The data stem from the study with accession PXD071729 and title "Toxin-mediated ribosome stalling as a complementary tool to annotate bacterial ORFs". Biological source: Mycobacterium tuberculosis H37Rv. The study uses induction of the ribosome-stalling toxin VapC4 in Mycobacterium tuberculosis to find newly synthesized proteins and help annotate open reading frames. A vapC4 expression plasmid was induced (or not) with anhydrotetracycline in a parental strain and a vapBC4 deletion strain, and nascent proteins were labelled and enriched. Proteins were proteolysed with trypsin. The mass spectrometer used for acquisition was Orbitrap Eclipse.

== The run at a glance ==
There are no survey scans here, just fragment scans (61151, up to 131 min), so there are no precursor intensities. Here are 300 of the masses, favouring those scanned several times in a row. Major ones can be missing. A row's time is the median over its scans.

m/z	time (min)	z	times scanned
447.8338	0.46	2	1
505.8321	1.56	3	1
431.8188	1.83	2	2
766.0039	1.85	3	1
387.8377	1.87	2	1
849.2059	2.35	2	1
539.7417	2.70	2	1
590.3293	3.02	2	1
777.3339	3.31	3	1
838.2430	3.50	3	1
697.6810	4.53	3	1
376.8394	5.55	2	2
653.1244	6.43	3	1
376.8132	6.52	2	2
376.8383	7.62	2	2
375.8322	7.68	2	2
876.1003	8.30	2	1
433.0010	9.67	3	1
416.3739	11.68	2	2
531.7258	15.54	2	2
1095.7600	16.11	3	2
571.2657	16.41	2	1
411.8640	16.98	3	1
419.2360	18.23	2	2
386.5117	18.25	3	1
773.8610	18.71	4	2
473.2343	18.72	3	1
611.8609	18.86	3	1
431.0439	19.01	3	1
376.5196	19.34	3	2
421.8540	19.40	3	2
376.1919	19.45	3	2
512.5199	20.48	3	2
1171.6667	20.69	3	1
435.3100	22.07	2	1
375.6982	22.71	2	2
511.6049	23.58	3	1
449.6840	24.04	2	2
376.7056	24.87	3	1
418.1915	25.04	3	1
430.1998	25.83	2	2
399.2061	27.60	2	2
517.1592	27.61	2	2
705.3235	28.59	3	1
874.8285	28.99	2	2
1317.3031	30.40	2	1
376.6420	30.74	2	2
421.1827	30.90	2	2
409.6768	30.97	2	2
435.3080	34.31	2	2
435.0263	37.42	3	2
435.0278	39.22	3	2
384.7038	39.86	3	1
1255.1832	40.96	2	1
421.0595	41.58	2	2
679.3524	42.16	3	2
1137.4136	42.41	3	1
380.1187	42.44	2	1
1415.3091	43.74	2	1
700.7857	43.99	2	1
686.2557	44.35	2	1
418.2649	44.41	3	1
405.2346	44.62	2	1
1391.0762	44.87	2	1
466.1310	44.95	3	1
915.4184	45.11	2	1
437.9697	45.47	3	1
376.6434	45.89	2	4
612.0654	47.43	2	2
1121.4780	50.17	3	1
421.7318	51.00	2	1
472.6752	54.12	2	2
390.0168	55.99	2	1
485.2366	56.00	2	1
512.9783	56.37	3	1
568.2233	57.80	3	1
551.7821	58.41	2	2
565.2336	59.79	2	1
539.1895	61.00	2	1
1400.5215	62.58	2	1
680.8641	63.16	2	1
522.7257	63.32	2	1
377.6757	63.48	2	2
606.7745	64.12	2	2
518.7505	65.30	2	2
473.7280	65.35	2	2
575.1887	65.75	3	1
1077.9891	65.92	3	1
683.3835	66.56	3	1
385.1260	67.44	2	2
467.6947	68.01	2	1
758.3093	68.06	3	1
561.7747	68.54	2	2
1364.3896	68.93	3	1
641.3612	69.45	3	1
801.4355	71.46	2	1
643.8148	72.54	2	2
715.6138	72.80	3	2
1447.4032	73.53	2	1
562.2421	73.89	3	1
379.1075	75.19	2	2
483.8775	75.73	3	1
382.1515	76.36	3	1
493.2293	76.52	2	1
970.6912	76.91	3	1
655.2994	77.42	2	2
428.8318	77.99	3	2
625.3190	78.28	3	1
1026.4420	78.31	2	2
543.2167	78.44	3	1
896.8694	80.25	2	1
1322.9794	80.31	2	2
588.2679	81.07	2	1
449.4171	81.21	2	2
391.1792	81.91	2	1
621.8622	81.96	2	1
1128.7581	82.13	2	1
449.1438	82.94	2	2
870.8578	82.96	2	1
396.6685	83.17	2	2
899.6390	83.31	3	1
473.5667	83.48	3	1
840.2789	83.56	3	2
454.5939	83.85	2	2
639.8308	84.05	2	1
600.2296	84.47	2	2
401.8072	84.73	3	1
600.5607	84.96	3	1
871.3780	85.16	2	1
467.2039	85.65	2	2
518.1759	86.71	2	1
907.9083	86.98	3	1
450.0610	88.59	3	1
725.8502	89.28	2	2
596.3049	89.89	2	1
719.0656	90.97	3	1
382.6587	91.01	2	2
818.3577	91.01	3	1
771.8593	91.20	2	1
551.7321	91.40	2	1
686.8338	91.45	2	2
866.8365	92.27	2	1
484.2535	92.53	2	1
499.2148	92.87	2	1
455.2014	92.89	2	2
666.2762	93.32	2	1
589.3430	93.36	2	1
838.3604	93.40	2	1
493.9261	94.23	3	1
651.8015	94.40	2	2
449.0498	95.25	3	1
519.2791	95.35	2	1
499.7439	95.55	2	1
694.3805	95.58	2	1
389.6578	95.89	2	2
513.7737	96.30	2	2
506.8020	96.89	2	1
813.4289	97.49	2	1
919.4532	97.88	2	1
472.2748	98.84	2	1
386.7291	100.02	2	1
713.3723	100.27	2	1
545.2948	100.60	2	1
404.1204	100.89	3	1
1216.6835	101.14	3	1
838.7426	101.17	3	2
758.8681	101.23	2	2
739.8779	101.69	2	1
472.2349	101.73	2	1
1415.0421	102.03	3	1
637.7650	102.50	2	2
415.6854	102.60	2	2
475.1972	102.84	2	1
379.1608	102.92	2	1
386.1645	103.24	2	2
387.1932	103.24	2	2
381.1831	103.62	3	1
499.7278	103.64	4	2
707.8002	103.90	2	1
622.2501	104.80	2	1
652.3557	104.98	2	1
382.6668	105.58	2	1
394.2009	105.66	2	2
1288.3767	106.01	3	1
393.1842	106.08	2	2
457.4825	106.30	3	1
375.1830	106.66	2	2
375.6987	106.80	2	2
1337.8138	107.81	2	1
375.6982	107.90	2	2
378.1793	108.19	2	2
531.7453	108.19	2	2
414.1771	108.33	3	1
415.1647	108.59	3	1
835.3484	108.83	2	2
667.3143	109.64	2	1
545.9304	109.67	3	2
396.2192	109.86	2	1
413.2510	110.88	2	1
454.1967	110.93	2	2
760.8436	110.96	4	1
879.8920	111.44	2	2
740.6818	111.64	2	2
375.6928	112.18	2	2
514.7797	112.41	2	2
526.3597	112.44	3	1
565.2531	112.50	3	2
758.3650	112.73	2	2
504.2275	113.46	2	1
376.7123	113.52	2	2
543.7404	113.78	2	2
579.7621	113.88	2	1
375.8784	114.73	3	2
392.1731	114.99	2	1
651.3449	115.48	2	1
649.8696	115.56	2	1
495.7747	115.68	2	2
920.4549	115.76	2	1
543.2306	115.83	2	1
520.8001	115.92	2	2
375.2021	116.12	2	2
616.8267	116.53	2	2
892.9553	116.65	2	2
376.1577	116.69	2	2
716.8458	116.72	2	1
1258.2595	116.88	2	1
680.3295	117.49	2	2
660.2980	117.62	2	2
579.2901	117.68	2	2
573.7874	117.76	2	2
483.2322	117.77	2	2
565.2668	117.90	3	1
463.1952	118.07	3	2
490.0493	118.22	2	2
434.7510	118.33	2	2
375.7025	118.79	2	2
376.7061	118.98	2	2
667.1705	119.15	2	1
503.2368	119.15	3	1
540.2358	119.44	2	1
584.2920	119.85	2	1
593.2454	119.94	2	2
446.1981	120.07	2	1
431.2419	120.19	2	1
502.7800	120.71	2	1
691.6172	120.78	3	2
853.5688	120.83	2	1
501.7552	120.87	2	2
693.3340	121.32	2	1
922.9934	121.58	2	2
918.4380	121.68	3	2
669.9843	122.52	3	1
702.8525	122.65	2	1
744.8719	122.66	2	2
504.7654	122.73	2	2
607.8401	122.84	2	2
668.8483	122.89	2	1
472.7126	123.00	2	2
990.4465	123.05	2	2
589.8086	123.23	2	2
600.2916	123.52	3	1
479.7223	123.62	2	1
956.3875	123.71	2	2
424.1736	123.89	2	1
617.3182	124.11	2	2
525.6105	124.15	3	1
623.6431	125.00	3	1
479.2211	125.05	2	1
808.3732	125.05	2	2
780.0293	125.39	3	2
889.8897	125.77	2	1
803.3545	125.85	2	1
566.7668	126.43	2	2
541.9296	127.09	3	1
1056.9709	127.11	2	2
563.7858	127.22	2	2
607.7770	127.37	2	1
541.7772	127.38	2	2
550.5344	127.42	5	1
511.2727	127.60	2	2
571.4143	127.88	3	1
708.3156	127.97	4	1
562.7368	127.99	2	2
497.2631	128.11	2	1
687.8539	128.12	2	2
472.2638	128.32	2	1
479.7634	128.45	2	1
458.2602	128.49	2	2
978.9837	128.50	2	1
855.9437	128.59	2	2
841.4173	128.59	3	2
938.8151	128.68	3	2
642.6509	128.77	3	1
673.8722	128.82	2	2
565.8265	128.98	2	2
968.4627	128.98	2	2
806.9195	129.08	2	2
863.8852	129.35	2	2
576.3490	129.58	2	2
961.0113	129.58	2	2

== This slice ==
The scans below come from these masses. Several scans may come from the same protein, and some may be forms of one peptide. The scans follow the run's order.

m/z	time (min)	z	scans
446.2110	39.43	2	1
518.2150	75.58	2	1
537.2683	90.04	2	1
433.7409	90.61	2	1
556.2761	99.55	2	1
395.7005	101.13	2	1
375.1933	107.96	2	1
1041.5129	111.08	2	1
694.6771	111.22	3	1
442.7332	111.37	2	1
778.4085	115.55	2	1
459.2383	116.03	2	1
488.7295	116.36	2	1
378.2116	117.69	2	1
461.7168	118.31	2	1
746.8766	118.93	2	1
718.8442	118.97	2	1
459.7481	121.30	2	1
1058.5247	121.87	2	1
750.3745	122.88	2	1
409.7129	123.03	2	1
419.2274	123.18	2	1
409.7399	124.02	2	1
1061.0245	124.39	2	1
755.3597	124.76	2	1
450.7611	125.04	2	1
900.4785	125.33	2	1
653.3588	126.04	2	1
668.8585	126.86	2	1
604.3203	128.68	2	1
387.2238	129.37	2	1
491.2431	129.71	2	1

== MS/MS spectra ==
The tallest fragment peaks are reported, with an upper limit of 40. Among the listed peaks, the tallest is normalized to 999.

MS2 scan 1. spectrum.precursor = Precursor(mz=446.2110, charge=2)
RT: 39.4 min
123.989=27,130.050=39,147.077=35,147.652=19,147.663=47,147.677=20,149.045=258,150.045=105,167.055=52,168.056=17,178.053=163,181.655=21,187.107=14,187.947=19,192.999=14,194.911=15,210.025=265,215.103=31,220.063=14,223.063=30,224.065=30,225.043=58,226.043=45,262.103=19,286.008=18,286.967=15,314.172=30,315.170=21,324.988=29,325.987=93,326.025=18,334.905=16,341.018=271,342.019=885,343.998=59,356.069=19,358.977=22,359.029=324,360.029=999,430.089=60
Explained peaks:
| m/z | ion |
|---|---|
| 147.077 | y1 +Q |
| 262.103 | y2 +D |
| 215.103 | b2 +VD |
| 314.172 | b3 +V |
| 130.050 | y1-NH3 |
| 187.107 | a2 |
Interpretation: VDVVDTDQ as its M+1 isotope (0.50)
Protein: RNA-binding protein KhpA (khpA, P9WFM7), if the peptide is right

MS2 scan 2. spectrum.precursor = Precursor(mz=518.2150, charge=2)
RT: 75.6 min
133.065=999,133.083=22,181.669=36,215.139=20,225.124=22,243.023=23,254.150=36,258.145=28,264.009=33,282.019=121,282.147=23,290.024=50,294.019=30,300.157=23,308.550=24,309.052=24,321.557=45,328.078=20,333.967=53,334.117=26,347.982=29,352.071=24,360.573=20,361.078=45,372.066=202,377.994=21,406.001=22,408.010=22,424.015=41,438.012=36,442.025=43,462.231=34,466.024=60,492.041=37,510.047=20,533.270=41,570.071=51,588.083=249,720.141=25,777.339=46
Explained peaks:
| m/z | ion |
|---|---|
| 462.231 | y4 |
| 533.270 | y5 +A |
| 777.339 | y7 +DE |
Interpretation: EEDEASAER (0.90)
Protein: Chaperone protein ClpB (clpB, P9WPD1)

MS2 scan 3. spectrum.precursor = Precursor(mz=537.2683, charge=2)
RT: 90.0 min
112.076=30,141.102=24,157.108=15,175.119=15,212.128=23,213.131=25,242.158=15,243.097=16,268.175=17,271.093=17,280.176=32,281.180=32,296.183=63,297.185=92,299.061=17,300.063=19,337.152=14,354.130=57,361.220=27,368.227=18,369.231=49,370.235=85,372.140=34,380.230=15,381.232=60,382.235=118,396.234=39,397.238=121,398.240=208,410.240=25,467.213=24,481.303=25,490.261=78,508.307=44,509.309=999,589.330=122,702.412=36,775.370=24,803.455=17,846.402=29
Explained peaks:
| m/z | ion |
|---|---|
| 175.119 | y1 +R |
| 775.370 | y8 |
| 846.402 | y9 +A |
| 157.108 | y1-H2O |
Interpretation: INAGGTADQAR (0.90)
Protein: Citrate lyase subunit beta-like protein (citE, P9WPE1)

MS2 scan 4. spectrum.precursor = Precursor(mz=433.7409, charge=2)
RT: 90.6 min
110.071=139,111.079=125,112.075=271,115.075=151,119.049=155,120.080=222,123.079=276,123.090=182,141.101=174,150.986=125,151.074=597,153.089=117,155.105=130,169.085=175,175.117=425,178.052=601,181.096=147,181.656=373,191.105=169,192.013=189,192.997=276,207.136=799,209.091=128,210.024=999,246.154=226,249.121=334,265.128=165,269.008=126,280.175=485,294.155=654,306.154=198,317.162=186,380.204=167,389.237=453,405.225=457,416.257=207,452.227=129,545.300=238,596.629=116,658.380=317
Explained peaks:
| m/z | ion |
|---|---|
| 175.117 | y1 +R |
| 246.154 | y2 +A |
| 416.257 | y4 +AV |
| 545.300 | y5 +E |
| 658.380 | y6 +L |
| 209.091 | b2 +[Gln->pyro-Glu]-QP |
| 181.096 | a2 |
Interpretation: [Gln->pyro-Glu]-QPLEAVAR (0.90)
Protein: NYN domain-containing protein (Rv0207c, P96389)

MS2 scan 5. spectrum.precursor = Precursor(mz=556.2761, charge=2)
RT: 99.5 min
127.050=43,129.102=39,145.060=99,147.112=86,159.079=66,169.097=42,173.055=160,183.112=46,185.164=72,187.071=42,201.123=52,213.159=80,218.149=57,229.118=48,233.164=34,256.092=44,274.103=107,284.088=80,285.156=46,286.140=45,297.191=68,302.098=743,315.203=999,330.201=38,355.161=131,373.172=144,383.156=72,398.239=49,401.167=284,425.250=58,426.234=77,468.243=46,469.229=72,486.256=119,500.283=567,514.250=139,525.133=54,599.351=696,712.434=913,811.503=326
Explained peaks: no ion series assigned
Interpretation: no confident match

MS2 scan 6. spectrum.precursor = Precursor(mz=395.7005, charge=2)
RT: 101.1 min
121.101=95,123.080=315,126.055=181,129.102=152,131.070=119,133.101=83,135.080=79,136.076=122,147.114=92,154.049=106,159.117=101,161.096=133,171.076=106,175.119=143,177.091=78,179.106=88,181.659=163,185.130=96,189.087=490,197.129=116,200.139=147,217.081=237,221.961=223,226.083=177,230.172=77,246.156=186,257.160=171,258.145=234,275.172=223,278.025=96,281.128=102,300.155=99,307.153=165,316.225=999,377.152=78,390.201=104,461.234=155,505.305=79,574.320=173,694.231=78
Explained peaks:
| m/z | ion |
|---|---|
| 147.114 | y1 +K |
| 275.172 | y2 +Q |
| 390.201 | y3 +D |
| 461.234 | y4 +A |
| 574.320 | y5 +L |
| 217.081 | b2 +SE |
| 129.102 | y1-H2O |
| 257.160 | y2-H2O |
| 258.145 | y2-NH3 |
| 189.087 | a2 |
| 300.155 | int(LAD) |
Interpretation: SELADQK (0.99)
Protein: Chaperone protein ClpB (clpB, P9WPD1)

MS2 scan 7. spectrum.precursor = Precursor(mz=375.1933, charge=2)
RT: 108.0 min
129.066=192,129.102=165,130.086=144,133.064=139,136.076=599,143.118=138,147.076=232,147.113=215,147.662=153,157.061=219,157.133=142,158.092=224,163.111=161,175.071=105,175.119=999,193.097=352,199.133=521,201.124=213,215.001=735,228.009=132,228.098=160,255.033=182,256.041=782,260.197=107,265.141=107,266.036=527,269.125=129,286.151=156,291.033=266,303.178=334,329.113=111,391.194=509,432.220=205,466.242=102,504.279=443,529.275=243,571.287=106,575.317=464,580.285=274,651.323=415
Explained peaks:
| m/z | ion |
|---|---|
| 175.119 | y1 +R |
| 391.194 | y3 +SE |
| 504.279 | y4 +I |
| 575.317 | y5 +A |
| 175.071 | b2 +SS |
| 158.092 | y1-NH3 |
| 286.151 | y2-H2O |
| 157.061 | b2-H2O |
| 228.098 | b3-H2O |
| 147.076 | a2 |
Interpretation: SSAISER (0.95)
Protein: Carbonic anhydrase 2 (mtcA2, P9WPJ9)

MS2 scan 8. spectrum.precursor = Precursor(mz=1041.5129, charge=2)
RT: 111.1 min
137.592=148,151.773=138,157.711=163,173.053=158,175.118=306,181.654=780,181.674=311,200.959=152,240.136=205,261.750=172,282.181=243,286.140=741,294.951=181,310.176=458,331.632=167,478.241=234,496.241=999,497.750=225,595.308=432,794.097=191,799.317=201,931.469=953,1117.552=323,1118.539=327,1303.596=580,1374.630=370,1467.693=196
Explained peaks:
| m/z | ion |
|---|---|
| 175.118 | y1 +R |
| 478.241 | y4 +MTA |
| 931.469 | y8 |
| 1303.596 | y12 |
| 1374.630 | y13 +A |
| 310.176 | b3 +[Gln->pyro-Glu]-QVV |
| 496.241 | b5 +EG |
| 595.308 | b6 +V |
| 282.181 | a3 |
| 286.140 | int(VEG) |
Interpretation: [Gln->pyro-Glu]-QVVEGVLAGEGEPEQVMTAR (0.90)
Protein: Aspartyl/glutamyl-tRNA(Asn/Gln) amidotransferase subunit B (gatB, P9WN61)

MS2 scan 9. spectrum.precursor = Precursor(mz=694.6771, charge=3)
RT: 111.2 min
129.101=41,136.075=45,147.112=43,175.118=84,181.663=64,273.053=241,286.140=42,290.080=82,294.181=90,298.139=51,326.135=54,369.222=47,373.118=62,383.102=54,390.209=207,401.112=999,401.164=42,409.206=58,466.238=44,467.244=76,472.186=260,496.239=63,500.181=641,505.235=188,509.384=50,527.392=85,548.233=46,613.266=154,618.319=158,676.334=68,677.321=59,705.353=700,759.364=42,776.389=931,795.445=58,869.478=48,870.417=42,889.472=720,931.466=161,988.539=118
The same neutral mass as scan 8, at another charge and at about the same time. Recurring here: scan 8's b5, y1 and y8.
Explained peaks:
| m/z | ion |
|---|---|
| 175.118 | y1 +R |
| 931.466 | y8 |
| 466.238 | y8++ |
| 496.239 | b5 |
Interpretation: [Gln->pyro-Glu]-QVVEGVLAGEGEPEQVMTAR (0.60)
Protein: Aspartyl/glutamyl-tRNA(Asn/Gln) amidotransferase subunit B (gatB, P9WN61), if the peptide is right

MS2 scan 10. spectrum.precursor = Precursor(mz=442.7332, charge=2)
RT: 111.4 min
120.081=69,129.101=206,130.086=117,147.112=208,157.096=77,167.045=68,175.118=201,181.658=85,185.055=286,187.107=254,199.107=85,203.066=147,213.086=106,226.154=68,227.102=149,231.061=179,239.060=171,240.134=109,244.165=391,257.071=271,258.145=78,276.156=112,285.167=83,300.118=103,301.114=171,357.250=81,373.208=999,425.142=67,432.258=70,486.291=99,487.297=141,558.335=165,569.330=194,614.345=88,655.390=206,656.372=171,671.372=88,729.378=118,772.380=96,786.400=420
Explained peaks:
| m/z | ion |
|---|---|
| 175.118 | y1 +R |
| 487.297 | y4 +ALQ |
| 558.335 | y5 +A |
| 655.390 | y6 +P |
| 285.167 | y2-H2O |
Interpretation: NDPAALQR (0.90)
Protein: Probable conserved integral membrane protein (Rv1216c, O05317)
Probable co-eluting peptide: VGDQLPEK (2+), giving y1 147.112, b2 157.096, y2 276.156, y3 373.208, y4 486.291, y6 729.378, y7 786.400

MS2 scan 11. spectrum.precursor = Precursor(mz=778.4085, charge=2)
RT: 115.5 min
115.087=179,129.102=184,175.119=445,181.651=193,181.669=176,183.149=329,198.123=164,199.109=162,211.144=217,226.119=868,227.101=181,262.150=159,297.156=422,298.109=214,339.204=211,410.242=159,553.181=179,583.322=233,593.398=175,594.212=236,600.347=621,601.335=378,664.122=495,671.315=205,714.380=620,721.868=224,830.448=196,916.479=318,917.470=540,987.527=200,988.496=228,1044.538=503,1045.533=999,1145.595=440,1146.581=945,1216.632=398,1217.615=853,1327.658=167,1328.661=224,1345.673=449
Explained peaks:
| m/z | ion |
|---|---|
| 175.119 | y1 +R |
| 262.150 | y2 +S |
| 600.347 | y5 +PQL |
| 830.448 | y7 +TQ[Deamidated] |
| 917.470 | y8 +S |
| 988.496 | y9 +A |
| 1045.533 | y10 +G |
| 1146.581 | y11 +T |
| 1217.615 | y12 +A |
| 1345.673 | y13 +Q |
| 721.868 | y14++ +P |
| 211.144 | b2 +LP |
| 339.204 | b3 +Q |
| 410.242 | b4 +A |
| 583.322 | y5-NH3 |
| 1327.658 | y13-H2O |
| 1328.661 | y13-NH3 |
| 183.149 | a2 |
| 198.123 | int(PQ-CO) |
| 199.109 | int(Q[Deamidated]P-CO) |
| 226.119 | int(PQ) |
| 227.101 | int(Q[Deamidated]P) |
| 297.156 | int(PQA) |
Interpretation: LPQATGASTQ[Deamidated]PQLSR (0.85) / LPQATGASTQPQ[Deamidated]LSR (0.10)
Protein: Chaperone protein ClpB (clpB, P9WPD1)

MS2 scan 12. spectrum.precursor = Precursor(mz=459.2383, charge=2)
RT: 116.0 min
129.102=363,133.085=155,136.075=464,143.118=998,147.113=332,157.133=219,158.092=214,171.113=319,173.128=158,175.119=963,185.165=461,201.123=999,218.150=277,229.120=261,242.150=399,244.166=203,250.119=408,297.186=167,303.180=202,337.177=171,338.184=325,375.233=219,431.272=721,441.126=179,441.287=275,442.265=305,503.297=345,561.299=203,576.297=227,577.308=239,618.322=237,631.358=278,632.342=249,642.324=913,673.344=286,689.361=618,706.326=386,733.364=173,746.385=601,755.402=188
Explained peaks:
| m/z | ion |
|---|---|
| 175.119 | y1 +R |
| 303.180 | y2 +Q |
| 503.297 | y4 +VT |
| 618.322 | y5 +D |
| 689.361 | y6 +A |
| 229.120 | b2 +DL |
| 158.092 | y1-NH3 |
| 201.123 | a2 |
Interpretation: DLADVTQR (0.85)
Protein: Trehalose-phosphate phosphatase (otsB, P9WFZ5)

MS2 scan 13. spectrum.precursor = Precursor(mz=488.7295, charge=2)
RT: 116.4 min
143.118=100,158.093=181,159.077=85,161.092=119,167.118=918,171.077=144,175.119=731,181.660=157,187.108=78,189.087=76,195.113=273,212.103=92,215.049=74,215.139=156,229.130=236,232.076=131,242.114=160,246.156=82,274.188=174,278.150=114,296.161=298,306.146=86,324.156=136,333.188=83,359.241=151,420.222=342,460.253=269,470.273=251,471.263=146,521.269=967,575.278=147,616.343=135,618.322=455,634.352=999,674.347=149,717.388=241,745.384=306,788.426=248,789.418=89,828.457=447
Explained peaks:
| m/z | ion |
|---|---|
| 175.119 | y1 +R |
| 460.253 | y4 +IGD |
| 575.278 | y5 +D |
| 674.347 | y6 +V |
| 745.384 | y7 +A |
| 232.076 | b2 +AC[Carbamidomethyl] |
| 158.093 | y1-NH3 |
Interpretation: AC[Carbamidomethyl]AVDIGDR (0.99)
Protein: Phenylalanine--tRNA ligase beta subunit (pheT, P9WFU1)

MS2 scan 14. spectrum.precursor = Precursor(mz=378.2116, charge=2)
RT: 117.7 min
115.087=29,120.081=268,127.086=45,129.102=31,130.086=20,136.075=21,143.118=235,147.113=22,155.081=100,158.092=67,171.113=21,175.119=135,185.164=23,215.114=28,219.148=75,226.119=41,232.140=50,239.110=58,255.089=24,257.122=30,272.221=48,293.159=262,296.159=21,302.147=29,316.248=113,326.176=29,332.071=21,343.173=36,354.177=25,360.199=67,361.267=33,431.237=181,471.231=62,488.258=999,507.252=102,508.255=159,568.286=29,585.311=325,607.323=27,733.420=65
Explained peaks:
| m/z | ion |
|---|---|
| 175.119 | y1 +R |
| 232.140 | y2 +G |
| 360.199 | y3 +Q |
| 431.237 | y4 +A |
| 488.258 | y5 +G |
| 585.311 | y6 +P |
| 293.159 | y6++ |
| 171.113 | b2 +GL |
| 158.092 | y1-NH3 |
| 215.114 | y2-NH3 |
| 343.173 | y3-NH3 |
| 471.231 | y5-NH3 |
| 568.286 | y6-NH3 |
| 507.252 | b6-NH3 |
| 143.118 | a2 |
| 127.086 | int(PG-CO) |
| 155.081 | int(PG) |
| 226.119 | int(PGA) |
| 354.177 | int(PGAQ) |
Interpretation: GLPGAQGR (0.99)
Protein: Small ribosomal subunit protein bS16 (rpsP, P9WH53)

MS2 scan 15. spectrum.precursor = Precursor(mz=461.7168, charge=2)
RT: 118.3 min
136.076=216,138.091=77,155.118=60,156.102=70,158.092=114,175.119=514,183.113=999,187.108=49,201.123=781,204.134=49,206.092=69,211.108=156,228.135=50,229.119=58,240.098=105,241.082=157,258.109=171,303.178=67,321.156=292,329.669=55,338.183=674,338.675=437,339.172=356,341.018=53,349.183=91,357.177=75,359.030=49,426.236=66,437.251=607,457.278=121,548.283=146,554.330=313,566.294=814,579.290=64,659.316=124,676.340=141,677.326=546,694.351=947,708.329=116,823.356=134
Explained peaks:
| m/z | ion |
|---|---|
| 175.119 | y1 +R |
| 303.178 | y2 +Q |
| 579.290 | y4 +FE |
| 708.329 | y5 +E |
| 823.356 | y6 +D |
| 158.092 | y1-NH3 |
| 187.108 | a2 |
Interpretation: VDEFEQR (0.90)
Protein: Carbonic anhydrase 2 (mtcA2, P9WPJ9)
Probable co-eluting peptide: EVQEVYR (2+), giving b2 229.119, y2 338.183, b3 357.177, y3 437.251, y4 566.294, y5 694.351

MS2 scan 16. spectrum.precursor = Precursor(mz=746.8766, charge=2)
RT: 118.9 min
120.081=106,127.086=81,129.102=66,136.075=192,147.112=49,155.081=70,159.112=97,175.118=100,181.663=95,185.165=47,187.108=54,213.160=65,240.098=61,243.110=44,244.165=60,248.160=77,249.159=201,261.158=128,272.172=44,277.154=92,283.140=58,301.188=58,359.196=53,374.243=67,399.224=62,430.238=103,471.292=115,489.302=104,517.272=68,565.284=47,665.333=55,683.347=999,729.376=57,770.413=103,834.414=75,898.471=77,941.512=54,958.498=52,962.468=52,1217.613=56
Explained peaks:
| m/z | ion |
|---|---|
| 175.118 | y1 +R |
| 430.238 | y4 +PTG |
| 517.272 | y5 +S |
| 834.414 | y8 +GM[Oxidation]L |
| 962.468 | y9 +Q |
| 187.108 | b2 +SV |
| 770.413 | y8-CH4SO |
| 898.471 | y9-CH4SO |
| 159.112 | a2 |
Interpretation: SVSGSLQGM[Oxidation]LSPTGR (0.90)
Protein: Mycolipanoate synthase (msl3, A0A089QRB9)

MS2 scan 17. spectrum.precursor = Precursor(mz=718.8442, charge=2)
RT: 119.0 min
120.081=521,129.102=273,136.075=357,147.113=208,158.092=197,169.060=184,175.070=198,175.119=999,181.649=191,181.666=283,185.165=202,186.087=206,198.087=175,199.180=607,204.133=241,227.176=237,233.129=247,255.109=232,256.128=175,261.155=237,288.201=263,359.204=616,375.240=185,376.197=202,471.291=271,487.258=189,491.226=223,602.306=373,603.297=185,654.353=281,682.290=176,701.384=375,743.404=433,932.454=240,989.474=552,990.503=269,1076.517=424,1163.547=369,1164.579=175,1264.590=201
Explained peaks:
| m/z | ion |
|---|---|
| 175.119 | y1 +R |
| 359.204 | y3 +PS |
| 602.306 | y5 +GW |
| 701.384 | y6 +V |
| 932.454 | y9 +GSS |
| 989.474 | y10 +G |
| 1076.517 | y11 +S |
| 1163.547 | y12 +S |
| 1264.590 | y13 +T |
| 158.092 | y1-NH3 |
| 256.128 | b3-H2O |
Interpretation: ATTSSGGSSVGWPSR (0.99)
Protein: ATPase BagA (bagA, P9WKX5)

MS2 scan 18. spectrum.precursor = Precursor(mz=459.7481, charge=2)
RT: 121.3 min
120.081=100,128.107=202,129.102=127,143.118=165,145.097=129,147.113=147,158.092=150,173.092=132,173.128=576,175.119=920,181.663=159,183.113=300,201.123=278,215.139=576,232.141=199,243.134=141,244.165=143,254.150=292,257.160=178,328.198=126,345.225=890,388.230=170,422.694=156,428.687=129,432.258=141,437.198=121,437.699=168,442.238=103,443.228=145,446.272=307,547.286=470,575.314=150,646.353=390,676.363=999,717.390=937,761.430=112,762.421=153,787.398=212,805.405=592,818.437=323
Explained peaks:
| m/z | ion |
|---|---|
| 175.119 | y1 +R |
| 345.225 | y3 +GI |
| 446.272 | y4 +T |
| 575.314 | y5 +E |
| 676.363 | y6 +T |
| 805.405 | y7 +E |
| 243.134 | b2 +IE |
| 158.092 | y1-NH3 |
| 328.198 | y3-NH3 |
| 787.398 | y7-H2O |
| 215.139 | a2 |
Interpretation: IETETGIR (0.99)
Protein: Mycolipanoate synthase (msl3, A0A089QRB9) (or a close relative)

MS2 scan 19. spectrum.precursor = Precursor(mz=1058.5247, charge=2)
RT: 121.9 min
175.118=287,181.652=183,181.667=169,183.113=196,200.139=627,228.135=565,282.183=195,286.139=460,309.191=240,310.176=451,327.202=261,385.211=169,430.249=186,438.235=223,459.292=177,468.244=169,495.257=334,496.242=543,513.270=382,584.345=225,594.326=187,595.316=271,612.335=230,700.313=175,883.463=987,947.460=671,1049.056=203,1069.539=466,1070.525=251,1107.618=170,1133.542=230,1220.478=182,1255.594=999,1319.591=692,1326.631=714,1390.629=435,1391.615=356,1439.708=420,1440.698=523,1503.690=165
Explained peaks:
| m/z | ion |
|---|---|
| 175.118 | y1 +R |
| 947.460 | y8 |
| 1133.542 | y10 +GE |
| 1319.591 | y12 +GE |
| 1390.629 | y13 +A |
| 1503.690 | y14 +L |
| 228.135 | b2 +QV |
| 327.202 | b3 +V |
| 513.270 | b5 +EG |
| 612.335 | b6 +V |
| 883.463 | y8-CH4SO |
| 1255.594 | y12-CH4SO |
| 1326.631 | y13-CH4SO |
| 1439.708 | y14-CH4SO |
| 309.191 | b3-H2O |
| 310.176 | b3-NH3 |
| 438.235 | b4-H2O |
| 495.257 | b5-H2O |
| 496.242 | b5-NH3 |
| 594.326 | b6-H2O |
| 595.316 | b6-NH3 |
| 200.139 | a2 |
| 584.345 | a6 |
| 286.139 | int(VEG) |
| 385.211 | int(VVEG) |
Interpretation: QVVEGVLAGEGEPEQVM[Oxidation]TAR as its M+1 isotope (0.90)
Protein: Aspartyl/glutamyl-tRNA(Asn/Gln) amidotransferase subunit B (gatB, P9WN61)

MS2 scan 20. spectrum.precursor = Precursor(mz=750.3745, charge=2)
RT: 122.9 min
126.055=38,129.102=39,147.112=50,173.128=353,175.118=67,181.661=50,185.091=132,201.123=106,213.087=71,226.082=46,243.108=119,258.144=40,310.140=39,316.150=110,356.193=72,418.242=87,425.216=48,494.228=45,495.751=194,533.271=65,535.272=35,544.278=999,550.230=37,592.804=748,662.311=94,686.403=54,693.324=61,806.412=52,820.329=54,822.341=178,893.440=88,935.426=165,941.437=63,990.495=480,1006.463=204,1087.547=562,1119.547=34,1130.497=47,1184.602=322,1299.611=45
Explained peaks:
| m/z | ion |
|---|---|
| 147.112 | y1 +K |
| 494.228 | y4 +SME |
| 693.324 | y6 +QA |
| 806.412 | y7 +I |
| 893.440 | y8 +S |
| 990.495 | y9 +P |
| 495.751 | y9++ |
| 1087.547 | y10 +P |
| 544.278 | y10++ |
| 1184.602 | y11 +P |
| 592.804 | y11++ |
| 201.123 | b2 +SI |
| 316.150 | b3 +D |
| 129.102 | y1-H2O |
| 258.144 | y2-H2O |
| 535.272 | y10-H2O++ |
| 173.128 | a2 |
| 185.091 | int(PS) |
| 213.087 | int(DP) |
| 310.140 | int(DPP) |
Interpretation: SIDPPPSIQASMEK (0.99)
Protein: Uncharacterized protein Rv1488 (Rv1488, P9WPR9)
Probable co-eluting peptide: NQISIEDDTNIALC[Carbamidomethyl]EDTAAR (3+), giving y1 175.118, b2 243.108, b3 356.193, y4 418.242, y5 533.271, y6 662.311, y7 822.341, y8 935.426, y9 1006.463, y10 1119.547, b10 1130.497

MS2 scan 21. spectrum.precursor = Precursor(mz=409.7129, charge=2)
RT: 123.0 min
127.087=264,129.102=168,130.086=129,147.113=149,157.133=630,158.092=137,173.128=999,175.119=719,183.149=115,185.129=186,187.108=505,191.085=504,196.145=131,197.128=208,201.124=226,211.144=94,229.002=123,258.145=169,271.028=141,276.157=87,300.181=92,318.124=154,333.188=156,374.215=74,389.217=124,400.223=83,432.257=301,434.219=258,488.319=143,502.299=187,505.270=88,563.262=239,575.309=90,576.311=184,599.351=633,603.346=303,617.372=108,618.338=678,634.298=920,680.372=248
Explained peaks:
| m/z | ion |
|---|---|
| 175.119 | y1 +R |
| 434.219 | y3 +VC[Carbamidomethyl] |
| 563.262 | y4 +E |
| 634.298 | y5 +A |
| 185.129 | b2 +AL |
| 158.092 | y1-NH3 |
| 318.124 | y2-NH3 |
| 157.133 | a2 |
Interpretation: ALAEVC[Carbamidomethyl]R (0.98)
Protein: Probable transcriptional regulatory protein (Rv2989, O53238)

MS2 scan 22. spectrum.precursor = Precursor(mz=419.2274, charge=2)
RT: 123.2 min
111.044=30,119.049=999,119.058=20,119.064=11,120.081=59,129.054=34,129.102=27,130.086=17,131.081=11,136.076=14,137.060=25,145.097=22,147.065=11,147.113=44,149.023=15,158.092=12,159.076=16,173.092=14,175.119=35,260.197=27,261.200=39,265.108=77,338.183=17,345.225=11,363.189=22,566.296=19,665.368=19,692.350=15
Explained peaks:
| m/z | ion |
|---|---|
| 175.119 | y1 +R |
| 338.183 | y2 +Y |
| 566.296 | y4 +VE |
| 665.368 | y5 +V |
| 173.092 | b2 +TA |
| 158.092 | y1-NH3 |
| 145.097 | a2 |
| 136.076 | imm. Y |
Interpretation: TAVVEYR (0.90)
Protein: Mycolipanoate synthase (msl3, A0A089QRB9)

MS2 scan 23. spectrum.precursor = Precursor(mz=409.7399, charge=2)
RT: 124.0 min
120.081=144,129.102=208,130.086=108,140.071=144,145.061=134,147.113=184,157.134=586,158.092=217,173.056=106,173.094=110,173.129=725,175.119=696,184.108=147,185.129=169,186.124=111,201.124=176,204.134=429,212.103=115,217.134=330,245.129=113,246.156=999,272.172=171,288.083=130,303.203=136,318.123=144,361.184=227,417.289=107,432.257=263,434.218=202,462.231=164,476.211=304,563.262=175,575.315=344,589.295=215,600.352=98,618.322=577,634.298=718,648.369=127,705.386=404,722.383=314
Explained peaks:
| m/z | ion |
|---|---|
| 175.119 | y1 +R |
| 246.156 | y2 +A |
| 648.369 | y6 |
| 705.386 | y7 +G |
| 158.092 | y1-NH3 |
Interpretation: LGSTTIAR (0.98)
Protein: DNA primase (dnaG, P9WNW1)

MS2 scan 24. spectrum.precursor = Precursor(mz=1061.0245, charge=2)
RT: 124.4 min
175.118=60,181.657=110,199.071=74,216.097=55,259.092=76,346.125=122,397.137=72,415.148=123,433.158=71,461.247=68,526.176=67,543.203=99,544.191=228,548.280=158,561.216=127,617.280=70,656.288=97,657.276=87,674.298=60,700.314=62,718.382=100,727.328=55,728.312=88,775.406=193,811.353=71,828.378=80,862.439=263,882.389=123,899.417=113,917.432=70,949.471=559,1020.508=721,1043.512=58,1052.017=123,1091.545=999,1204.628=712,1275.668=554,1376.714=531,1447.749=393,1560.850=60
Explained peaks:
| m/z | ion |
|---|---|
| 175.118 | y1 +R |
| 461.247 | y4 +TNA |
| 548.280 | y5 +S |
| 718.382 | y7 +GI |
| 775.406 | y8 +G |
| 862.439 | y9 +S |
| 949.471 | y10 +S |
| 1020.508 | y11 +A |
| 1091.545 | y12 +A |
| 1204.628 | y13 +L |
| 1275.668 | y14 +A |
| 1376.714 | y15 +T |
| 1447.749 | y16 +A |
| 216.097 | b2 +QS |
| 561.216 | b5 +SEE |
| 674.298 | b6 +L |
| 199.071 | b2-NH3 |
| 415.148 | b4-NH3 |
| 543.203 | b5-H2O |
| 544.191 | b5-NH3 |
| 656.288 | b6-H2O |
| 657.276 | b6-NH3 |
| 727.328 | b7-H2O |
| 728.312 | b7-NH3 |
| 828.378 | b8-H2O |
| 899.417 | b9-H2O |
| 1052.017 | parent-H2O++ |
| 259.092 | int(EE) |
| 346.125 | int(SEE) |
| 433.158 | int(SSEE) |
Interpretation: QSSEELATALAASSGGISTNAR (0.99)
Protein: HTH-type transcriptional regulator MmpR5 (mmpR5, I6Y8F7)

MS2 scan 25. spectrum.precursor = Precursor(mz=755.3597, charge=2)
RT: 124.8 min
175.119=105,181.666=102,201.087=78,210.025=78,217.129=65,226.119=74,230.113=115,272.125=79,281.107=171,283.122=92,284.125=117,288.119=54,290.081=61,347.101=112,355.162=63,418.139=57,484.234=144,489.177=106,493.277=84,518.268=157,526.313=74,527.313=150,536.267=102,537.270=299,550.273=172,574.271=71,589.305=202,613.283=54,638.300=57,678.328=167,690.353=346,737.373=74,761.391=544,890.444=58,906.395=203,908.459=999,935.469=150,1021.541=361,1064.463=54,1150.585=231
Explained peaks:
| m/z | ion |
|---|---|
| 175.119 | y1 +R |
| 518.268 | y5 |
| 589.305 | y6 +A |
| 690.353 | y7 +T |
| 761.391 | y8 +A |
| 908.459 | y9 +F |
| 1021.541 | y10 +I |
| 1150.585 | y11 +E |
| 489.177 | b5 |
| 890.444 | y9-H2O |
| 230.113 | int(TAG) |
| 290.081 | int(C[Carbamidomethyl]E) |
| 347.101 | int(GC[Carbamidomethyl]E) |
| 418.139 | int(AGC[Carbamidomethyl]E) |
Interpretation: AAGC[Carbamidomethyl]EIFATAGSAQR (0.99)
Protein: Mycolipanoate synthase (msl3, A0A089QRB9)

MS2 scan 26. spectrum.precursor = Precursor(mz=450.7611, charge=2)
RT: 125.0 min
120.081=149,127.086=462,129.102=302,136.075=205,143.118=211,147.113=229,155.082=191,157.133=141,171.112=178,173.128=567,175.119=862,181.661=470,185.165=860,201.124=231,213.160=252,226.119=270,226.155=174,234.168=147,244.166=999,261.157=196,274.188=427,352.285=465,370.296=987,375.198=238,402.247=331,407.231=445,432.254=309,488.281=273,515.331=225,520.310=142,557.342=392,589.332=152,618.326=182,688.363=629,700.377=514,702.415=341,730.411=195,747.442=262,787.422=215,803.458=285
Explained peaks:
| m/z | ion |
|---|---|
| 147.113 | y1 +K |
| 261.157 | y2 +N |
| 375.198 | y3 +N |
| 488.281 | y4 +L |
| 688.363 | y6 +AE |
| 787.422 | y7 +V |
| 213.160 | b2 +LV |
| 129.102 | y1-H2O |
| 185.165 | a2 |
Interpretation: LVAELNNK (0.99)
Protein: Biotin-dependent 3-methylcrotonyl-coenzyme A carboxylase beta1 subunit (accD1, I6YDK7)

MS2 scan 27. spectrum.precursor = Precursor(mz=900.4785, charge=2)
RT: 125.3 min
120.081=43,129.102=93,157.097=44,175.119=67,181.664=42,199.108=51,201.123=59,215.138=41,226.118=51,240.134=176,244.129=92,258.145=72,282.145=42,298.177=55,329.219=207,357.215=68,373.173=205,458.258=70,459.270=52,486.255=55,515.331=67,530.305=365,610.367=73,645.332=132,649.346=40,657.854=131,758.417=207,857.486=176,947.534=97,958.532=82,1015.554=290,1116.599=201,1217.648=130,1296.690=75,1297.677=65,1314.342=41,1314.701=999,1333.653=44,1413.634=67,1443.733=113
Explained peaks:
| m/z | ion |
|---|---|
| 175.119 | y1 +R |
| 459.270 | y4 +GVQ |
| 530.305 | y5 +A |
| 645.332 | y6 +D |
| 758.417 | y7 +L |
| 857.486 | y8 +V |
| 958.532 | y9 +T |
| 1015.554 | y10 +G |
| 1116.599 | y11 +T |
| 1217.648 | y12 +T |
| 1314.701 | y13 +P |
| 657.854 | y13++ |
| 1443.733 | y14 +E |
| 201.123 | b2 +IS |
| 258.145 | b3 +G |
| 357.215 | b4 +V |
| 486.255 | b5 +E |
| 1296.690 | y13-H2O |
| 1297.677 | y13-NH3 |
| 649.346 | y13-NH3++ |
| 240.134 | b3-H2O |
| 329.219 | a4 |
| 458.258 | a5 |
| 129.102 | int(GV-CO) |
| 157.097 | int(GV) |
| 199.108 | int(PT) |
| 226.118 | int(SGV-H2O) |
| 244.129 | int(SGV) |
| 373.173 | int(SGVE) |
Interpretation: ISGVEPTTGTVLDAGVQR (0.99)
Protein: Probable conserved Mce associated protein (Rv0177, O07421)

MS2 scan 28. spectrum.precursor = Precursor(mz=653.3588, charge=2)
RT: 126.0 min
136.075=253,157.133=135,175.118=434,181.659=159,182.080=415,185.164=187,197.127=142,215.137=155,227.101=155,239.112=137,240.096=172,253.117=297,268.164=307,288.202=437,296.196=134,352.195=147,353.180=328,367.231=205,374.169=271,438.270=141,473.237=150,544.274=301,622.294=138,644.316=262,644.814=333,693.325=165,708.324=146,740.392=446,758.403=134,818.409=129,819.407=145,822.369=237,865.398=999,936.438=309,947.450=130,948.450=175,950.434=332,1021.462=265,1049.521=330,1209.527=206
Explained peaks: no ion series assigned
Interpretation: not identified

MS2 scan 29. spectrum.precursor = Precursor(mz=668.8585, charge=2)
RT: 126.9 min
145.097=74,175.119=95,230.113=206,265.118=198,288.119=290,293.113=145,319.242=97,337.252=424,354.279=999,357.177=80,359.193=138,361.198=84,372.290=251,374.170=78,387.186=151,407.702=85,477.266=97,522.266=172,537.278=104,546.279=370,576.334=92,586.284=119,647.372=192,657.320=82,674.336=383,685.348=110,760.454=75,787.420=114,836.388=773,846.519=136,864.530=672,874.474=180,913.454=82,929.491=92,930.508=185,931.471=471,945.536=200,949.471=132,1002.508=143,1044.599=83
Explained peaks:
| m/z | ion |
|---|---|
| 477.266 | y5 |
| 576.334 | y6 +V |
| 647.372 | y7 +A |
| 760.454 | y8 +L |
| 945.536 | y10 +AN |
| 1044.599 | y11 +V |
| 293.113 | b2 +EY |
| 359.193 | y4-NH3 |
| 374.170 | b3-H2O |
| 265.118 | a2 |
Interpretation: EYVANLAVTASAK (0.99)
Protein: Decaprenylphosphoryl-2-keto-beta-D-erythro-pentose reductase (dprE2, P9WGS9)
Probable co-eluting peptide: TQIDQVESTAGSLQGQWR (3+), giving y1 175.119, b2 230.113, y2 361.198, y4 546.279, b5 586.284, y5 674.336, b6 685.348, y6 787.420, y8 931.471, y9 1002.508

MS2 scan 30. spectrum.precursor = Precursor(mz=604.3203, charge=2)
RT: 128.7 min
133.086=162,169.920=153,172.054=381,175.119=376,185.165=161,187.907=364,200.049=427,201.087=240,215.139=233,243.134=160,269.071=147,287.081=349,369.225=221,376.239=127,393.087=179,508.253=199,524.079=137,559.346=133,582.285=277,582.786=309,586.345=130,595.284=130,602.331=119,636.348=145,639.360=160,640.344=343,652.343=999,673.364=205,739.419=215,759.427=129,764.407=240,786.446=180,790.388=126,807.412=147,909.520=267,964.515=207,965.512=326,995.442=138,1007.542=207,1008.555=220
Explained peaks:
| m/z | ion |
|---|---|
| 175.119 | y1 +R |
| 369.225 | y3 +PP |
| 652.343 | y6 +PGE |
| 965.512 | y9 +AEL |
| 243.134 | b2 +EL |
| 215.139 | a2 |
Interpretation: ELAELPGEPPR (0.90)
Protein: Mycolipanoate synthase (msl3, A0A089QRB9)

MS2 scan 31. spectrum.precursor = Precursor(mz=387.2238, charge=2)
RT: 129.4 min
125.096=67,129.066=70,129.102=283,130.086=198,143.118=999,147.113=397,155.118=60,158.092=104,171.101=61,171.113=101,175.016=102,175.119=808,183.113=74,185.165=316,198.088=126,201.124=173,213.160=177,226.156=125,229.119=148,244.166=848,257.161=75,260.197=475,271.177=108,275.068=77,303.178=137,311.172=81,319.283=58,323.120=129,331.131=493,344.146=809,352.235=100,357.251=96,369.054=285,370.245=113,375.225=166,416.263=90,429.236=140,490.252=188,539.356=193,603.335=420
Explained peaks:
| m/z | ion |
|---|---|
| 147.113 | y1 +K |
| 260.197 | y2 +I |
| 375.225 | y3 +D |
| 490.252 | y4 +D |
| 603.335 | y5 +L |
| 171.113 | b2 +AV |
| 129.102 | y1-H2O |
| 130.086 | y1-NH3 |
| 143.118 | a2 |
| 344.146 | int(LDD) |
Interpretation: AVLDDIK (0.99)
Protein: Chaperone protein ClpB (clpB, P9WPD1)

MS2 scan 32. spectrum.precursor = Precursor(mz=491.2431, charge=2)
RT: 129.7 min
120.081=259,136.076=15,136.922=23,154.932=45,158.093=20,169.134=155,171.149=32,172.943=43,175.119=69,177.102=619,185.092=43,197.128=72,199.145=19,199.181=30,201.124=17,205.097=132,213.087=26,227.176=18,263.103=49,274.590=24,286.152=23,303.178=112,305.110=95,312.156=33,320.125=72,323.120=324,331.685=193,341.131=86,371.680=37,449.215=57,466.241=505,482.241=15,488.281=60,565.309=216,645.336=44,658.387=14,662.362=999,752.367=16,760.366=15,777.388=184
Explained peaks:
| m/z | ion |
|---|---|
| 175.119 | y1 +R |
| 303.178 | y3 +GA |
| 466.241 | y4 +Y |
| 565.309 | y5 +V |
| 662.362 | y6 +P |
| 331.685 | y6++ |
| 777.388 | y7 +D |
| 205.097 | b2 +GF |
| 320.125 | b3 +D |
| 158.093 | y1-NH3 |
| 286.152 | y3-NH3 |
| 449.215 | y4-NH3 |
| 645.336 | y6-NH3 |
| 760.366 | y7-NH3 |
| 177.102 | a2 |
| 482.241 | parent-H2O++ |
| 169.134 | int(PV-CO) |
| 185.092 | int(DP-CO) |
| 197.128 | int(PV) |
| 213.087 | int(DP) |
| 263.103 | int(FD) |
| 312.156 | int(DPV) |
| 120.081 | imm. F |
| 136.076 | imm. Y |
Interpretation: GFDPVYGAR (0.99)
Protein: Chaperone protein ClpB (clpB, P9WPD1)

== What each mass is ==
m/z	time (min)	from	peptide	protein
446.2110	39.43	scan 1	VDVVDTDQ as its M+1 isotope (uncertain)	khpA, if the peptide is right
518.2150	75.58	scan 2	EEDEASAER	clpB
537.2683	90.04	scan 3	INAGGTADQAR	citE
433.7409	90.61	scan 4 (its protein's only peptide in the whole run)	[Gln->pyro-Glu]-QPLEAVAR	NYN domain-containing protein (P96389) (rests on one peptide)
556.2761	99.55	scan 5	unknown	-
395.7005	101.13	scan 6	SELADQK	clpB
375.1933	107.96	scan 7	SSAISER	mtcA2
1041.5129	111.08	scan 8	[Gln->pyro-Glu]-QVVEGVLAGEGEPEQVMTAR	gatB
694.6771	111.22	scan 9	[Gln->pyro-Glu]-QVVEGVLAGEGEPEQVMTAR (uncertain)	gatB, if the peptide is right
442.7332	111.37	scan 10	NDPAALQR	Probable conserved integral membrane protein (O05317)
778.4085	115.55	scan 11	LPQATGASTQ[Deamidated]PQLSR (site uncertain)	clpB
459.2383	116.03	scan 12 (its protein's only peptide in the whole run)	DLADVTQR	otsB (rests on one peptide)
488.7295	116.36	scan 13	AC[Carbamidomethyl]AVDIGDR	pheT
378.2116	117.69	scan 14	GLPGAQGR	rpsP
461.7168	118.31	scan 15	VDEFEQR	mtcA2
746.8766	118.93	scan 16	SVSGSLQGM[Oxidation]LSPTGR	msl3
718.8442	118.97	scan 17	ATTSSGGSSVGWPSR	bagA
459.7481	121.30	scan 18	IETETGIR	msl3 (or a close relative)
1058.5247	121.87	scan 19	QVVEGVLAGEGEPEQVM[Oxidation]TAR as its M+1 isotope	gatB
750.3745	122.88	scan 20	SIDPPPSIQASMEK	Rv1488
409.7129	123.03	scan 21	ALAEVC[Carbamidomethyl]R	Probable transcriptional regulatory protein (O53238)
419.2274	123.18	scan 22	TAVVEYR	msl3
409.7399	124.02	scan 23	LGSTTIAR	dnaG
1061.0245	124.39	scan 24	QSSEELATALAASSGGISTNAR	mmpR5
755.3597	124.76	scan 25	AAGC[Carbamidomethyl]EIFATAGSAQR	msl3
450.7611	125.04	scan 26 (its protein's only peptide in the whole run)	LVAELNNK	accD1 (rests on one peptide)
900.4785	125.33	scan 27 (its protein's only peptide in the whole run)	ISGVEPTTGTVLDAGVQR	Probable conserved Mce associated protein (O07421) (rests on one peptide)
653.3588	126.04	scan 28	unknown	-
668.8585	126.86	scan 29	EYVANLAVTASAK	dprE2
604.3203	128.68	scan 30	ELAELPGEPPR	msl3
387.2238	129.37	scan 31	AVLDDIK	clpB
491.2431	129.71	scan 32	GFDPVYGAR	clpB

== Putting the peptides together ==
- Scans 2, 6, 11, 31 and 32: 5 peptides of Chaperone protein ClpB (clpB, P9WPD1). These scans cover residues 71-85, 261-267, 433-441, 447-453 and 797-805 of its 848 residues.
- Scans 7 and 15: 2 peptides of Carbonic anhydrase 2 (mtcA2, P9WPJ9). These scans cover residues 149-155 and 168-174 of its 207 residues.
- Scans 16, 18, 22, 25 and 30: 5 peptides of Mycolipanoate synthase (msl3, A0A089QRB9). These scans cover residues 214-228, 1289-1299, 1391-1397, 1561-1575 and 2050-2057 of its 2085 residues. 1 of the peptides could also come from a close relative.